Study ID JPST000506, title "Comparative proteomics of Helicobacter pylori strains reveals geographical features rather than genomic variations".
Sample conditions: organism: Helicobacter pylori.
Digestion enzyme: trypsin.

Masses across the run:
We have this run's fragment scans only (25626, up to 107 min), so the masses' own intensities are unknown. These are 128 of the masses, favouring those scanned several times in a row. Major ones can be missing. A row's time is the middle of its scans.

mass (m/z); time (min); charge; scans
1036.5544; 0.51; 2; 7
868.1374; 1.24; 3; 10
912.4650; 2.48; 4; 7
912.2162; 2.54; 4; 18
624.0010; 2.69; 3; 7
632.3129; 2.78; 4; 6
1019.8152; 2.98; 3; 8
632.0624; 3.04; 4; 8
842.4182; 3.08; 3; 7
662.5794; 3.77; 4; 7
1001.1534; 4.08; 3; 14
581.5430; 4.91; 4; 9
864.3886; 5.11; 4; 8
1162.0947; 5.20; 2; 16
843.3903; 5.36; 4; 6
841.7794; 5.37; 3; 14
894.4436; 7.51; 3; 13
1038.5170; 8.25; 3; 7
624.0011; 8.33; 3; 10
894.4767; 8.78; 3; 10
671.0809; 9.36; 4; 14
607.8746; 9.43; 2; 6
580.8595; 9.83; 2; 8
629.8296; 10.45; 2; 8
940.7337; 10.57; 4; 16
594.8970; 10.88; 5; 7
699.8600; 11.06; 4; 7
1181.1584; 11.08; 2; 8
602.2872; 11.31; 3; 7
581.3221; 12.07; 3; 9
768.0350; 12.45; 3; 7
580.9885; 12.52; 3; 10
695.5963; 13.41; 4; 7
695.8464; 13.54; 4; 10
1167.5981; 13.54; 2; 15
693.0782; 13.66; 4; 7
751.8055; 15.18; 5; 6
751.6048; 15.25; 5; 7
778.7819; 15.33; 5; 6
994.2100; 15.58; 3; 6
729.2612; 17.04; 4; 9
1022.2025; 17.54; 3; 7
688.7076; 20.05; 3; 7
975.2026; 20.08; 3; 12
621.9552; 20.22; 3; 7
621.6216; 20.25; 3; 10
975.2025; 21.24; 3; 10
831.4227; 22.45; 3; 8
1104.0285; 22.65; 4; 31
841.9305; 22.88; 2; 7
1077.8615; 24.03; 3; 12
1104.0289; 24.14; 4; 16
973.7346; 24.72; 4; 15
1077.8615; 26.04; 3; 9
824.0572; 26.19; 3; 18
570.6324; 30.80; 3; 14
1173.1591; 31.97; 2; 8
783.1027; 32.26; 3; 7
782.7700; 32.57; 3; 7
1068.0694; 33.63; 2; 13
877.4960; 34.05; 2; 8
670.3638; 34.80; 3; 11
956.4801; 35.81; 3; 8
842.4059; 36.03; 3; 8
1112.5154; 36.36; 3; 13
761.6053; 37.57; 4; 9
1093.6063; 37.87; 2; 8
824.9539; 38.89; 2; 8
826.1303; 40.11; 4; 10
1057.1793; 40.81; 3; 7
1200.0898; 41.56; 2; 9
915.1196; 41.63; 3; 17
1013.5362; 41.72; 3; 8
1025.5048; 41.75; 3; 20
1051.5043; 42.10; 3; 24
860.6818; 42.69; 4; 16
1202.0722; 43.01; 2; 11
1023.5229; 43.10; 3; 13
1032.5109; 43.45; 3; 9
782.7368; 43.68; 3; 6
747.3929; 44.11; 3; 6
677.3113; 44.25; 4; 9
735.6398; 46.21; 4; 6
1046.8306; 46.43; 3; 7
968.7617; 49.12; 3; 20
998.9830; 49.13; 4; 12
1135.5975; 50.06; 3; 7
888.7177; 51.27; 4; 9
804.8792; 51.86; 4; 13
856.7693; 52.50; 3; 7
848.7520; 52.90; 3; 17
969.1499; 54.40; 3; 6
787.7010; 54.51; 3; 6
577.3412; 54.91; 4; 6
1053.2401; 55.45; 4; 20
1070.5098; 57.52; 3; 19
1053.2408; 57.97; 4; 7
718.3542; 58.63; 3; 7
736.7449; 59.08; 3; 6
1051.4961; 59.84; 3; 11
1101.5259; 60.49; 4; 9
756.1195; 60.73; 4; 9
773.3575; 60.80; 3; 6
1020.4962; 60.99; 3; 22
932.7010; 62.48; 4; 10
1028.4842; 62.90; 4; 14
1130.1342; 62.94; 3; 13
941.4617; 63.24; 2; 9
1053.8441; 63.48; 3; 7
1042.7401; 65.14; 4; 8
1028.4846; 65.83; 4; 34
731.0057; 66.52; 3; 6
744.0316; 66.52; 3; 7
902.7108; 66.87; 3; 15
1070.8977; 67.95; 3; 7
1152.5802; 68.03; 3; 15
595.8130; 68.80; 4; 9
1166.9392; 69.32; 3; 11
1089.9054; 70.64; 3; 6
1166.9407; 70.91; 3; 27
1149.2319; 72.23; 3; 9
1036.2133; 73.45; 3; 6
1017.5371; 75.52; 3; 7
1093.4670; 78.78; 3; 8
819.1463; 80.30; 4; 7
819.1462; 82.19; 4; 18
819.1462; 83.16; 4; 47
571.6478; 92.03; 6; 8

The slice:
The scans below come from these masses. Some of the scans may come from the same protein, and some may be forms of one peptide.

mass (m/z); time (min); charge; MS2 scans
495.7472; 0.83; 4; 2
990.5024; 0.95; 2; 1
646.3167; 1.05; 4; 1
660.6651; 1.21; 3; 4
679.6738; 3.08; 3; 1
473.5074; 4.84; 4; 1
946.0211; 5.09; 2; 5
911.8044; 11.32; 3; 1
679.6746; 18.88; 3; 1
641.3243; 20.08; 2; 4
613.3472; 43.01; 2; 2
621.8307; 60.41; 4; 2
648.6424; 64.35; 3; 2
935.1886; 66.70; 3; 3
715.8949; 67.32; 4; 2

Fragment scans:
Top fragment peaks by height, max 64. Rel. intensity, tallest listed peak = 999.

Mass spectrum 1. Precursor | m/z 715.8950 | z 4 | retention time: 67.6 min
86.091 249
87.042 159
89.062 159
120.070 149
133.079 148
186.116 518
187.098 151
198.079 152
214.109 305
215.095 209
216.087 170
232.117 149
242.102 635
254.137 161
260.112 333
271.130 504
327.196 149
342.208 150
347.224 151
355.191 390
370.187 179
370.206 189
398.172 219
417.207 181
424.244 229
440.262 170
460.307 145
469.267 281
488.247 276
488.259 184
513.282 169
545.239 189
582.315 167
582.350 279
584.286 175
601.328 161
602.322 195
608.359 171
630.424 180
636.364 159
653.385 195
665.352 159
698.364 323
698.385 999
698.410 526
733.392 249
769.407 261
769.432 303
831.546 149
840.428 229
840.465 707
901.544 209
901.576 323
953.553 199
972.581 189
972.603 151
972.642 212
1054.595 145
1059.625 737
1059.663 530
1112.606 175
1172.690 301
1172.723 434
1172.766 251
Proposed peptide: (+57.02)-GVGVVIAPWNFPVGISVGTIAAPLAAGNR 35%; alternatively anything else 65%
Interpreted peaks: 370.206 [b4], 469.267 [b5], 488.259 [y5], 582.350 [b6], 601.328 [y6], 653.385 [b7], 698.385 [y7], 769.432 [y8], 840.465 [y9], 953.553 [y10], 1054.595 [y11]

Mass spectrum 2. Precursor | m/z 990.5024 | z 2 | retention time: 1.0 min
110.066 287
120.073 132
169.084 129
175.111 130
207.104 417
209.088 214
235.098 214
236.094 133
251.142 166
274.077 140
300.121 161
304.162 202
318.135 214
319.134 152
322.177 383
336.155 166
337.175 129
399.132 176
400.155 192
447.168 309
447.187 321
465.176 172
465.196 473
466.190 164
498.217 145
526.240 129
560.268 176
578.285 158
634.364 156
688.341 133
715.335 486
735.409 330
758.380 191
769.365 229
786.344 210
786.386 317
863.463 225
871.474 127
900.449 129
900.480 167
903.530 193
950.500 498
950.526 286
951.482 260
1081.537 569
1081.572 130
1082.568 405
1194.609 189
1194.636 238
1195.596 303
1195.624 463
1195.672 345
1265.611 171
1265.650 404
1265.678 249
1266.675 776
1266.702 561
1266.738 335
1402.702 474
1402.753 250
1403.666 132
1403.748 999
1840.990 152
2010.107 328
Proposed peptide: SFTEIHALMSQTAQLFR 50%; alternatively SFTEIHALMSQTAQIFR 50%
Interpreted peaks for the leading candidate: 336.155 [b3], 447.187 [b4-H2O], 465.196 [b4], 560.268 [b5-H2O], 578.285 [b5], 634.364 [y5], 715.335 [b6], 735.409 [y6], 758.380 [a7], 786.386 [b7], 863.463 [y7], 950.500 [y8], 1081.537 [y9], 1194.636 [y10], 1265.678 [y11], 1402.702 [y12]

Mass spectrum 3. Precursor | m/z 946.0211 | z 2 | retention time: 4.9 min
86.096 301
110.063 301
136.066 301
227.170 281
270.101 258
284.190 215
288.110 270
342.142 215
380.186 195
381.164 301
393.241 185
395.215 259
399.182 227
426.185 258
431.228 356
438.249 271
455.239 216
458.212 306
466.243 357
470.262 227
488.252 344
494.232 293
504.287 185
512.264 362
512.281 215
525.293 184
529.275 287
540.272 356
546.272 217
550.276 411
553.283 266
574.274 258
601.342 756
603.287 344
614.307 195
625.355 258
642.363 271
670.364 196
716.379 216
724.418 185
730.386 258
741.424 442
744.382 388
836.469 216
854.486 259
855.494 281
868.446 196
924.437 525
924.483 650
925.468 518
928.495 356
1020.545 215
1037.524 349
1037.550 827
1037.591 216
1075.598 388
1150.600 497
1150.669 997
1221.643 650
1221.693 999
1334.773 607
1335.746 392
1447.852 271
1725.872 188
Proposed peptide: VGTEGLLAILGHELGHFK 90%
Interpreted peaks: 86.096 [imm L/I], 455.239 [LGHF internal], 601.342 [y5], 670.364 [b7], 724.418 [y13(2+)], 730.386 [y6], 741.424 [b8], 854.486 [b9], 855.494 [b9 M+1], 924.483 [y8], 1020.545 [y9-NH3], 1037.550 [y9], 1221.693 [y11], 1334.773 [y12], 1447.852 [y13]

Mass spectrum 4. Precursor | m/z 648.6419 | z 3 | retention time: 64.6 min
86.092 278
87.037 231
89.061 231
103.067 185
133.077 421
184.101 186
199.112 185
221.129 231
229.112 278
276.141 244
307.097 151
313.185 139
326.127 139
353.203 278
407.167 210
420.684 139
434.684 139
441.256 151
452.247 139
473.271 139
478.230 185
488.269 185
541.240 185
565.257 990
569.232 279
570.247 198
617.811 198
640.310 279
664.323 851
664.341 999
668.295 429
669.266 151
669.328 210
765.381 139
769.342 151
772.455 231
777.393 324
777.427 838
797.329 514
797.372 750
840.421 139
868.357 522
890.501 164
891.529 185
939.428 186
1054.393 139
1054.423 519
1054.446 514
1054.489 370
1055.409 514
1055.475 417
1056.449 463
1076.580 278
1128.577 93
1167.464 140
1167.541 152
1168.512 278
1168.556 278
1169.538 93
Proposed peptide: H(+57.02)MGWVEAADLIVSAMEK 45%; alternatively (+57.02)-HMGWVEAADLIVSAMEK 20%; alternatively HM(+57.02)GWVEAADLIVSAMEK 5%; alternatively anything else 30%
Interpreted peaks for the leading candidate: 326.127 [b2], 434.684 [b7(2+)], 478.230 [y4], 565.257 [y5], 569.232 [b4], 664.341 [y6], 668.295 [b5], 769.342 [a6], 777.427 [y7], 797.329 [b6], 890.501 [y8], 939.428 [b8], 1054.446 [b9], 1076.580 [y10], 1167.541 [b10]

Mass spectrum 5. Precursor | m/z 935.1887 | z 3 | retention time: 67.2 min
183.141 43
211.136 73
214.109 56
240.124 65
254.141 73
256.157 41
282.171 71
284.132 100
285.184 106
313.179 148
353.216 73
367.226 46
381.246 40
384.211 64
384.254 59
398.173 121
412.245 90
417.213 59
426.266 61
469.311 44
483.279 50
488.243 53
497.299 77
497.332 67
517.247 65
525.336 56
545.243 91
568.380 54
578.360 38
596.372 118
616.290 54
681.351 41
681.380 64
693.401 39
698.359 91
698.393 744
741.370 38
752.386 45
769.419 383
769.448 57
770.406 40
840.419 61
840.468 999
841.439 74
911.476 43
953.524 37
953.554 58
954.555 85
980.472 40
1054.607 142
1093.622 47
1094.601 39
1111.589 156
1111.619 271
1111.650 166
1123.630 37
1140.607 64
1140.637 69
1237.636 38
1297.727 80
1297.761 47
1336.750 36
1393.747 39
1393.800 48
Proposed peptide: GVGVVIAPWNFPVGISVGTIAAPLAAGNR 90%
Interpreted peaks: 353.216 [IAAP internal], 381.246 [VIAP internal], 417.213 [y4], 525.336 [b6], 568.380 [a7], 578.360 [b7-H2O], 596.372 [b7], 681.380 [y7-NH3], 698.393 [y7], 741.370 [PWNFPV internal], 769.419 [y8], 840.468 [y9], 953.554 [y10], 1054.607 [y11], 1093.622 [y12-H2O], 1094.601 [y12-NH3], 1111.619 [y12], 1140.607 [b11], 1297.727 [y14], 1336.750 [b13], 1393.747 [b14], 1393.800 [y15-NH3]

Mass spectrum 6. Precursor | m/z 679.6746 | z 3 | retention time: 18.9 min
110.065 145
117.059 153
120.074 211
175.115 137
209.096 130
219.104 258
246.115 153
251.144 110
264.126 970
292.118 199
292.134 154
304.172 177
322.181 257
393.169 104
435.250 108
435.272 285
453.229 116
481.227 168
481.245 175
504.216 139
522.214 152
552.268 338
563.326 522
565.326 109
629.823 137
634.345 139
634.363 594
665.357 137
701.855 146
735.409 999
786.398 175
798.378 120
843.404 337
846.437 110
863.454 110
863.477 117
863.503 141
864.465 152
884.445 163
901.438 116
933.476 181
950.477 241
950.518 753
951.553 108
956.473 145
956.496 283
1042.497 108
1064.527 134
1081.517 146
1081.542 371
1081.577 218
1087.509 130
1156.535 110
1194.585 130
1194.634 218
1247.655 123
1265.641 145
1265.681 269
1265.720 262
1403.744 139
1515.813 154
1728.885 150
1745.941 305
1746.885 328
Proposed peptide: (+57.02)-SFTEIHALMSQTAQLFR 40%; alternatively (+57.02)-SFTEIHALMSQTAQIFR 35%; alternatively anything else 25%
Interpreted peaks for the leading candidate: 292.134 [b2], 322.181 [y2], 393.169 [b3], 435.272 [y3], 504.216 [b4-H2O], 522.214 [b4], 563.326 [y4], 634.363 [y5], 701.855 [y12(2+)], 735.409 [y6], 843.404 [b7], 846.437 [y7-NH3], 863.477 [y7], 864.465 [y15-H2O(2+)], 933.476 [y8-NH3], 950.518 [y8], 956.473 [b8], 1064.527 [y9-NH3], 1081.542 [y9], 1087.509 [b9], 1156.535 [b10-H2O], 1194.634 [y10], 1247.655 [y11-H2O], 1265.681 [y11], 1515.813 [y13], 1728.885 [y15-NH3]

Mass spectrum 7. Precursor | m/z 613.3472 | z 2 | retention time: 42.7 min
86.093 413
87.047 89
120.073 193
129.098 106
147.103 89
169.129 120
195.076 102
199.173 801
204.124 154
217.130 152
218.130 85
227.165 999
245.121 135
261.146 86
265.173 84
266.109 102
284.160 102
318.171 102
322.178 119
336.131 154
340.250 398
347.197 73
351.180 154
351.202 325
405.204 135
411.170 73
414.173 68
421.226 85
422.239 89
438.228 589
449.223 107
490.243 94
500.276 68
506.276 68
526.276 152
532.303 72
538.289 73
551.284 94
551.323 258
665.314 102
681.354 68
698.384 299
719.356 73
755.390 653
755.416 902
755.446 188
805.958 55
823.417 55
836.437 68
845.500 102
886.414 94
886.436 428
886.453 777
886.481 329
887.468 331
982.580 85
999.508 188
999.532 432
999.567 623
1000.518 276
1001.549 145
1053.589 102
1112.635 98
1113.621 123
Proposed peptide: LLLMGFLSFGK 99%
Interpreted peaks: 351.202 [y3], 438.228 [y4], 449.223 [LMGF internal], 500.276 [y9(2+)], 551.323 [y5], 681.354 [y6-NH3], 698.384 [y6], 755.416 [y7], 886.453 [y8], 999.532 [y9], 1112.635 [y10]

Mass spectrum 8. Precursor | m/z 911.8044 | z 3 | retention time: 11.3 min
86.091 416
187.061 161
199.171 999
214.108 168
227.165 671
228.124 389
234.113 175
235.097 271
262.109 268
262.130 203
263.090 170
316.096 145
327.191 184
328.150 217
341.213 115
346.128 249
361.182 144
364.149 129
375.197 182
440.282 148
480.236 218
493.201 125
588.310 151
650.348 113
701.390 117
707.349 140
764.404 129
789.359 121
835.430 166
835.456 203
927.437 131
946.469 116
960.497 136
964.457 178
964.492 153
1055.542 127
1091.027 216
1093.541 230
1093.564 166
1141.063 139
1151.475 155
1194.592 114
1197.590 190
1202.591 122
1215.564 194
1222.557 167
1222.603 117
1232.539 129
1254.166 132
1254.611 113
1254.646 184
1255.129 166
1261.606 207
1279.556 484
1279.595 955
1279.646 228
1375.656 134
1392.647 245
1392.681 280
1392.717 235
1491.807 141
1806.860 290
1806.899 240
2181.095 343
Proposed peptide: IILNVNFIGEEVLGEEEANARFEK 90%
Interpreted peaks: 764.404 [y6], 835.430 [y7], 946.469 [y8-H2O], 964.492 [y8], 1091.027 [y19(2+)], 1093.541 [y9], 1197.590 [y21(2+)], 1222.557 [y10], 1279.595 [y11], 1375.656 [y12-NH3], 1392.681 [y12], 1806.860 [y16]

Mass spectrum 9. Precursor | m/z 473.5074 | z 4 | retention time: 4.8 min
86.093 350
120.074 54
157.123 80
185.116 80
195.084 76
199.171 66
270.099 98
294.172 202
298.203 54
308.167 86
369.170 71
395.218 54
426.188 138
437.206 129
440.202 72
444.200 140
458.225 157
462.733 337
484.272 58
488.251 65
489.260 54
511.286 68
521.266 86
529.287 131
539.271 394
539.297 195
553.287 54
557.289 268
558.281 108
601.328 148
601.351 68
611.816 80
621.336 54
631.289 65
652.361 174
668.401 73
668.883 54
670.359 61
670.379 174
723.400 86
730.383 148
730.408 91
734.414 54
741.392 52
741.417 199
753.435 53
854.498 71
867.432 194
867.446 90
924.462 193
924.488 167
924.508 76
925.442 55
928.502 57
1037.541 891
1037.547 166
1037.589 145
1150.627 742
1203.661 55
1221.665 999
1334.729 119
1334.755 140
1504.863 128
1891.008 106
Same neutral mass as scan 3, in a different charge state and at about the same time. Shared peaks include that scan's b7, b8, b9, y5, y6, y8, y9 and y12.
Proposed peptide: VGTEGLLAILGHELGHFK 99%
Interpreted peaks: 369.170 [b4-H2O], 462.733 [y8(2+)], 557.289 [b6], 601.351 [y5], 652.361 [b7-H2O], 670.379 [b7], 723.400 [b8-H2O], 730.383 [y6], 741.417 [b8], 854.498 [b9], 867.446 [y7], 924.462 [y8], 1037.547 [y9], 1150.627 [y10], 1203.661 [y11-H2O], 1221.665 [y11], 1334.755 [y12], 1504.863 [y14]

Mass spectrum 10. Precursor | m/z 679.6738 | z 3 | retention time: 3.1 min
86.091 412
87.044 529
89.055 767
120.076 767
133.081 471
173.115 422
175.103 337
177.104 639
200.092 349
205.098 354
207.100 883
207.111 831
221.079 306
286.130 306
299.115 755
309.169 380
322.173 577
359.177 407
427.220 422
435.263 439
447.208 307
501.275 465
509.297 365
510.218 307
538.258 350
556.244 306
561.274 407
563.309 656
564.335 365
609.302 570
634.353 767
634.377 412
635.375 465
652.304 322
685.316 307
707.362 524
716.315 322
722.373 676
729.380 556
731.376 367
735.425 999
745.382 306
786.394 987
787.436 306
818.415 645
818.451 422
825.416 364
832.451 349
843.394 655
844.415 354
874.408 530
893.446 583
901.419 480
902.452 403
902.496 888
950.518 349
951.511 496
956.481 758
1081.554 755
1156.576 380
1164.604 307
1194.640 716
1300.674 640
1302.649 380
Proposed peptide: (+57.02)-SFTEIHALMSQTAQLFR 25%; alternatively SFTEIH(+57.02)ALMSQTAQLFR 5%; alternatively SFTEIH(+57.02)ALMSQTAQIFR 5%; alternatively anything else 65%
Interpreted peaks for the leading candidate: 309.169 [y5-NH3(2+)], 435.263 [y3], 634.377 [y5], 735.425 [y6], 843.394 [b7], 950.518 [y8], 956.481 [b8], 1081.554 [y9], 1156.576 [b10-H2O], 1194.640 [y10], 1302.649 [b11]

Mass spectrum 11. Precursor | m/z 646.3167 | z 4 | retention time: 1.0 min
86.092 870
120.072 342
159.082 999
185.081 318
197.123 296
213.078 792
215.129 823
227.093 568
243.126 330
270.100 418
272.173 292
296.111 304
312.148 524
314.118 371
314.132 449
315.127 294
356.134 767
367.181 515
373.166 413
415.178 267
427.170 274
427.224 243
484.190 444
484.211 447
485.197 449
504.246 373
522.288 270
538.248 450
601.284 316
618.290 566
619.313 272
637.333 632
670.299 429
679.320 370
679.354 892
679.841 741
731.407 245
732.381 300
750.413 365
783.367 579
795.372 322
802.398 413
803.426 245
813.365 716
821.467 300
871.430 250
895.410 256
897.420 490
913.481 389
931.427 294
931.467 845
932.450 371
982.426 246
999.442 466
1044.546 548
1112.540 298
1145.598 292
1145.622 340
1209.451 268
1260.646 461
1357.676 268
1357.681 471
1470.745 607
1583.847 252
Proposed peptide: ELSPEEQWLLPDTIEAINH(+57.02)YK 60%; alternatively ELSPEEQWLLPDTIEAINHYK(+57.02) 10%; alternatively anything else 30%
Interpreted peaks for the leading candidate: 427.224 [b4], 538.248 [b5-H2O], 601.284 [y4-NH3], 618.290 [y4], 679.354 [y11(2+)], 783.367 [PEEQWL internal], 813.365 [b7], 931.467 [y7], 982.426 [b8-NH3], 999.442 [b8], 1044.546 [y8], 1112.540 [b9], 1145.598 [y9], 1260.646 [y10], 1357.676 [y11], 1470.745 [y12], 1583.847 [y13]

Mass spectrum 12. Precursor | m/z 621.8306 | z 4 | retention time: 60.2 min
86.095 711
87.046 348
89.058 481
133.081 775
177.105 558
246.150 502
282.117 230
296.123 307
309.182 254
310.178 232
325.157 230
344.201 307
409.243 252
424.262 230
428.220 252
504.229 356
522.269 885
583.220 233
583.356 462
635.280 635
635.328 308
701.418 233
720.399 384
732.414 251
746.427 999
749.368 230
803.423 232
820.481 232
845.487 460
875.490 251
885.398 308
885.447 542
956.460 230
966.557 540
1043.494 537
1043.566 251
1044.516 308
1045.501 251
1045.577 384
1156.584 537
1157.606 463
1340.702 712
Proposed peptide: GIK(+57.02)LNYVEAVALISAHIMEEAR 40%; alternatively (+57.02)-GIKLNYVEAVALISAHIMEEAR 30%; alternatively anything else 30%
Interpreted peaks for the leading candidate: 86.095 [imm L/I], 583.356 [b5], 635.280 [y5], 635.328 [y11(2+)], 720.399 [y13(2+)], 746.427 [b6], 845.487 [b7], 956.460 [y8], 1043.494 [y9], 1045.577 [b9], 1156.584 [y10], 1157.606 [y20(2+)], 1340.702 [y12]

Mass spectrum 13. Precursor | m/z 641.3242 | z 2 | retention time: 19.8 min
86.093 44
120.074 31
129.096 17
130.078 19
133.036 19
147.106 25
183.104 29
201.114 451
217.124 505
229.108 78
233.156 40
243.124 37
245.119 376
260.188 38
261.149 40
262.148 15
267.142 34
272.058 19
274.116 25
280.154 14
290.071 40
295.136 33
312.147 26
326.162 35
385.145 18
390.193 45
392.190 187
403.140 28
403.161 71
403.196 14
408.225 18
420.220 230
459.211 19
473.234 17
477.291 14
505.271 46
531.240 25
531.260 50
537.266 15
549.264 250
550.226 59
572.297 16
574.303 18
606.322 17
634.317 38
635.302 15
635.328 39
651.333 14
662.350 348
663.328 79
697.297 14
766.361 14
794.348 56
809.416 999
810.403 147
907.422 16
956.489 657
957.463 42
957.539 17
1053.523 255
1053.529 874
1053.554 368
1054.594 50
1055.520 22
Proposed peptide: DLPFFLEC(+57.02)LK 99%
Interpreted peaks: 86.093 [imm L/I], 326.162 [b3], 403.161 [LEC(+57.02) internal], 403.196 [y3-NH3], 408.225 [FFL internal], 420.220 [y3], 473.234 [b4], 531.260 [y4-H2O], 537.266 [FFLE internal], 549.264 [y4], 550.226 [FLEC(+57.02) internal], 634.317 [PFFLE internal], 662.350 [y5], 794.348 [PFFLEC(+57.02) internal], 809.416 [y6], 956.489 [y7], 1053.554 [y8]

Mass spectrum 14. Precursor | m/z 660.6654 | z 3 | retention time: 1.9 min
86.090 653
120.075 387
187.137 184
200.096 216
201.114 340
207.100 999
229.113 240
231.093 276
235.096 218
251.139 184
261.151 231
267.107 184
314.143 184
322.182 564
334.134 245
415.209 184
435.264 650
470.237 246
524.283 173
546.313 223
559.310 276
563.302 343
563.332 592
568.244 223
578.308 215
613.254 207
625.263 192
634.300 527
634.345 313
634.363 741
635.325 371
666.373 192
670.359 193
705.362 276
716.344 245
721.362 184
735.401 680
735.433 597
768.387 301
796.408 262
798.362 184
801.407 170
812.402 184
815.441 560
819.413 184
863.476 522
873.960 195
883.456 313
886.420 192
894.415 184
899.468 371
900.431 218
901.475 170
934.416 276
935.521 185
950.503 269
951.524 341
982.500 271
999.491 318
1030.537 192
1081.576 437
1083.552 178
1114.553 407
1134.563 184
Proposed peptide: SFTEIHALMSQTAQLFR 50%; alternatively SFTEIHALMSQTAQIFR 50%
Interpreted peaks for the leading candidate: 322.182 [y2], 435.264 [y3], 546.313 [y4-NH3], 563.332 [y4], 634.363 [y5], 735.401 [y6], 863.476 [y7], 899.468 [b8], 950.503 [y8]

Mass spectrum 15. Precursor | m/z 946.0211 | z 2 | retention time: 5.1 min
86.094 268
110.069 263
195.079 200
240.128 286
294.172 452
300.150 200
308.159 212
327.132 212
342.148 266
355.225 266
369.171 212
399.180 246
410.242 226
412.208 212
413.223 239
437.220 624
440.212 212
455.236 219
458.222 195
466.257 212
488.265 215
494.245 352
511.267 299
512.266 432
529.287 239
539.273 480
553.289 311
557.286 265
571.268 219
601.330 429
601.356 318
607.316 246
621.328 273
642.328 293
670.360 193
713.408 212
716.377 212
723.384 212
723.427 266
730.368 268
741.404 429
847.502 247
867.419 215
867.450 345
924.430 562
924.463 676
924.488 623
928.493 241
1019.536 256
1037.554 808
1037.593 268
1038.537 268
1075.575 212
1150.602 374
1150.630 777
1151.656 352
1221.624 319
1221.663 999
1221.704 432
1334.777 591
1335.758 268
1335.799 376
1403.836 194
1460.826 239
Same precursor as scan 3 and at about the same time. Recurring here: scan 3's y5, y8, y9 and y12.
Proposed peptide: VGTEGLLAILGHELGHFK 99%
Interpreted peaks: 86.094 [imm L/I], 110.069 [imm H], 369.171 [b4-H2O], 488.265 [y4], 539.273 [b6-H2O], 557.286 [b6], 601.356 [y5], 741.404 [b8], 867.450 [y7], 924.463 [y8], 1019.536 [y9-H2O], 1037.554 [y9], 1150.630 [y10], 1221.663 [y11], 1334.777 [y12], 1460.826 [b15]

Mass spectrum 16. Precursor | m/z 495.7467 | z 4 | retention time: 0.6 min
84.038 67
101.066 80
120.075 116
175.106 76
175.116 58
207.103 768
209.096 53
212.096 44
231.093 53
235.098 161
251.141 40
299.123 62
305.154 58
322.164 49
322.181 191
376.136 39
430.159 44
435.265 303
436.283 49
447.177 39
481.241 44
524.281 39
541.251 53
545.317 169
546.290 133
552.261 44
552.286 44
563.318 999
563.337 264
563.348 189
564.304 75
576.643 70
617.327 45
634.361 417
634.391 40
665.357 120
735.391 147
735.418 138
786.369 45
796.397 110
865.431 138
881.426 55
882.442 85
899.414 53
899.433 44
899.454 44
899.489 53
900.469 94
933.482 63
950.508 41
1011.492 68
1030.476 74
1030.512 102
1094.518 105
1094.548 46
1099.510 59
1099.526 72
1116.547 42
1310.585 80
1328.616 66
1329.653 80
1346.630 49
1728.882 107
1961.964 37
Proposed peptide: SFTEIHALMSQTAQLFR 50%; alternatively SFTEIHALMSQTAQIFR 50%
Interpreted peaks for the leading candidate: 175.116 [y1], 305.154 [y2-NH3], 322.181 [y2], 435.265 [y3], 447.177 [b4-H2O], 545.317 [y4-H2O], 546.290 [y4-NH3], 563.337 [y4], 617.327 [y5-NH3], 634.361 [y5], 735.418 [y6], 786.369 [b7], 899.454 [b8], 933.482 [y8-NH3], 950.508 [y8], 1030.512 [b9], 1099.526 [b10-H2O], 1328.616 [b12-H2O], 1346.630 [b12], 1728.882 [y15-NH3]

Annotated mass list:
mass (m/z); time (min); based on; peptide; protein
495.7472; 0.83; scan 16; SFTEIHALMSQTAQLFR (I or L uncertain); L-glutamate gamma-semialdehyde dehydrogenase (A0A6F8ESG6)
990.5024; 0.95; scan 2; SFTEIHALMSQTAQLFR (I or L uncertain); L-glutamate gamma-semialdehyde dehydrogenase (A0A6F8ESG6)
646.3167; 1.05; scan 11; ELSPEEQWLLPDTIEAINH(+57.02)YK (uncertain); icd, if the peptide is right
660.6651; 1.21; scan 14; SFTEIHALMSQTAQLFR (I or L uncertain); L-glutamate gamma-semialdehyde dehydrogenase (A0A6F8ESG6)
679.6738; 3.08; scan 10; (+57.02)-SFTEIHALMSQTAQLFR (only a guess); L-glutamate gamma-semialdehyde dehydrogenase (A0A6F8ESG6), if the peptide is right
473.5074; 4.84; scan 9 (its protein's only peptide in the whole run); VGTEGLLAILGHELGHFK; M48 family peptidase (A0A438RYT1) (rests on one peptide)
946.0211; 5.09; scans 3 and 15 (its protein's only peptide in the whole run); VGTEGLLAILGHELGHFK; M48 family peptidase (A0A438RYT1) (rests on one peptide)
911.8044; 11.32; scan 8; IILNVNFIGEEVLGEEEANARFEK; L-glutamate gamma-semialdehyde dehydrogenase (A0A6F8ESG6)
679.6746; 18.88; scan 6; (+57.02)-SFTEIHALMSQTAQLFR (only a guess); L-glutamate gamma-semialdehyde dehydrogenase (A0A6F8ESG6), if the peptide is right
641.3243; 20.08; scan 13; DLPFFLEC(+57.02)LK; a variant or close relative of L-glutamate gamma-semialdehyde dehydrogenase (A0A6F8ESG6)
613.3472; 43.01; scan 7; LLLMGFLSFGK; L-glutamate gamma-semialdehyde dehydrogenase (A0A6F8ESG6)
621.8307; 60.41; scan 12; GIK(+57.02)LNYVEAVALISAHIMEEAR (only a guess); ureA, if the peptide is right
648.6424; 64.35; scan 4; H(+57.02)MGWVEAADLIVSAMEK (only a guess); icd, if the peptide is right
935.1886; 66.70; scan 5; GVGVVIAPWNFPVGISVGTIAAPLAAGNR; L-glutamate gamma-semialdehyde dehydrogenase (A0A6F8ESG6)
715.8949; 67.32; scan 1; (+57.02)-GVGVVIAPWNFPVGISVGTIAAPLAAGNR (only a guess); L-glutamate gamma-semialdehyde dehydrogenase (A0A6F8ESG6), if the peptide is right

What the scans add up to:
- Scans 2, 5, 7, 8, 13, 14 and 16: 5 peptides of L-glutamate gamma-semialdehyde dehydrogenase (A0A6F8ESG6) or of its close relatives. Scans 1, 6 and 10 may belong here too.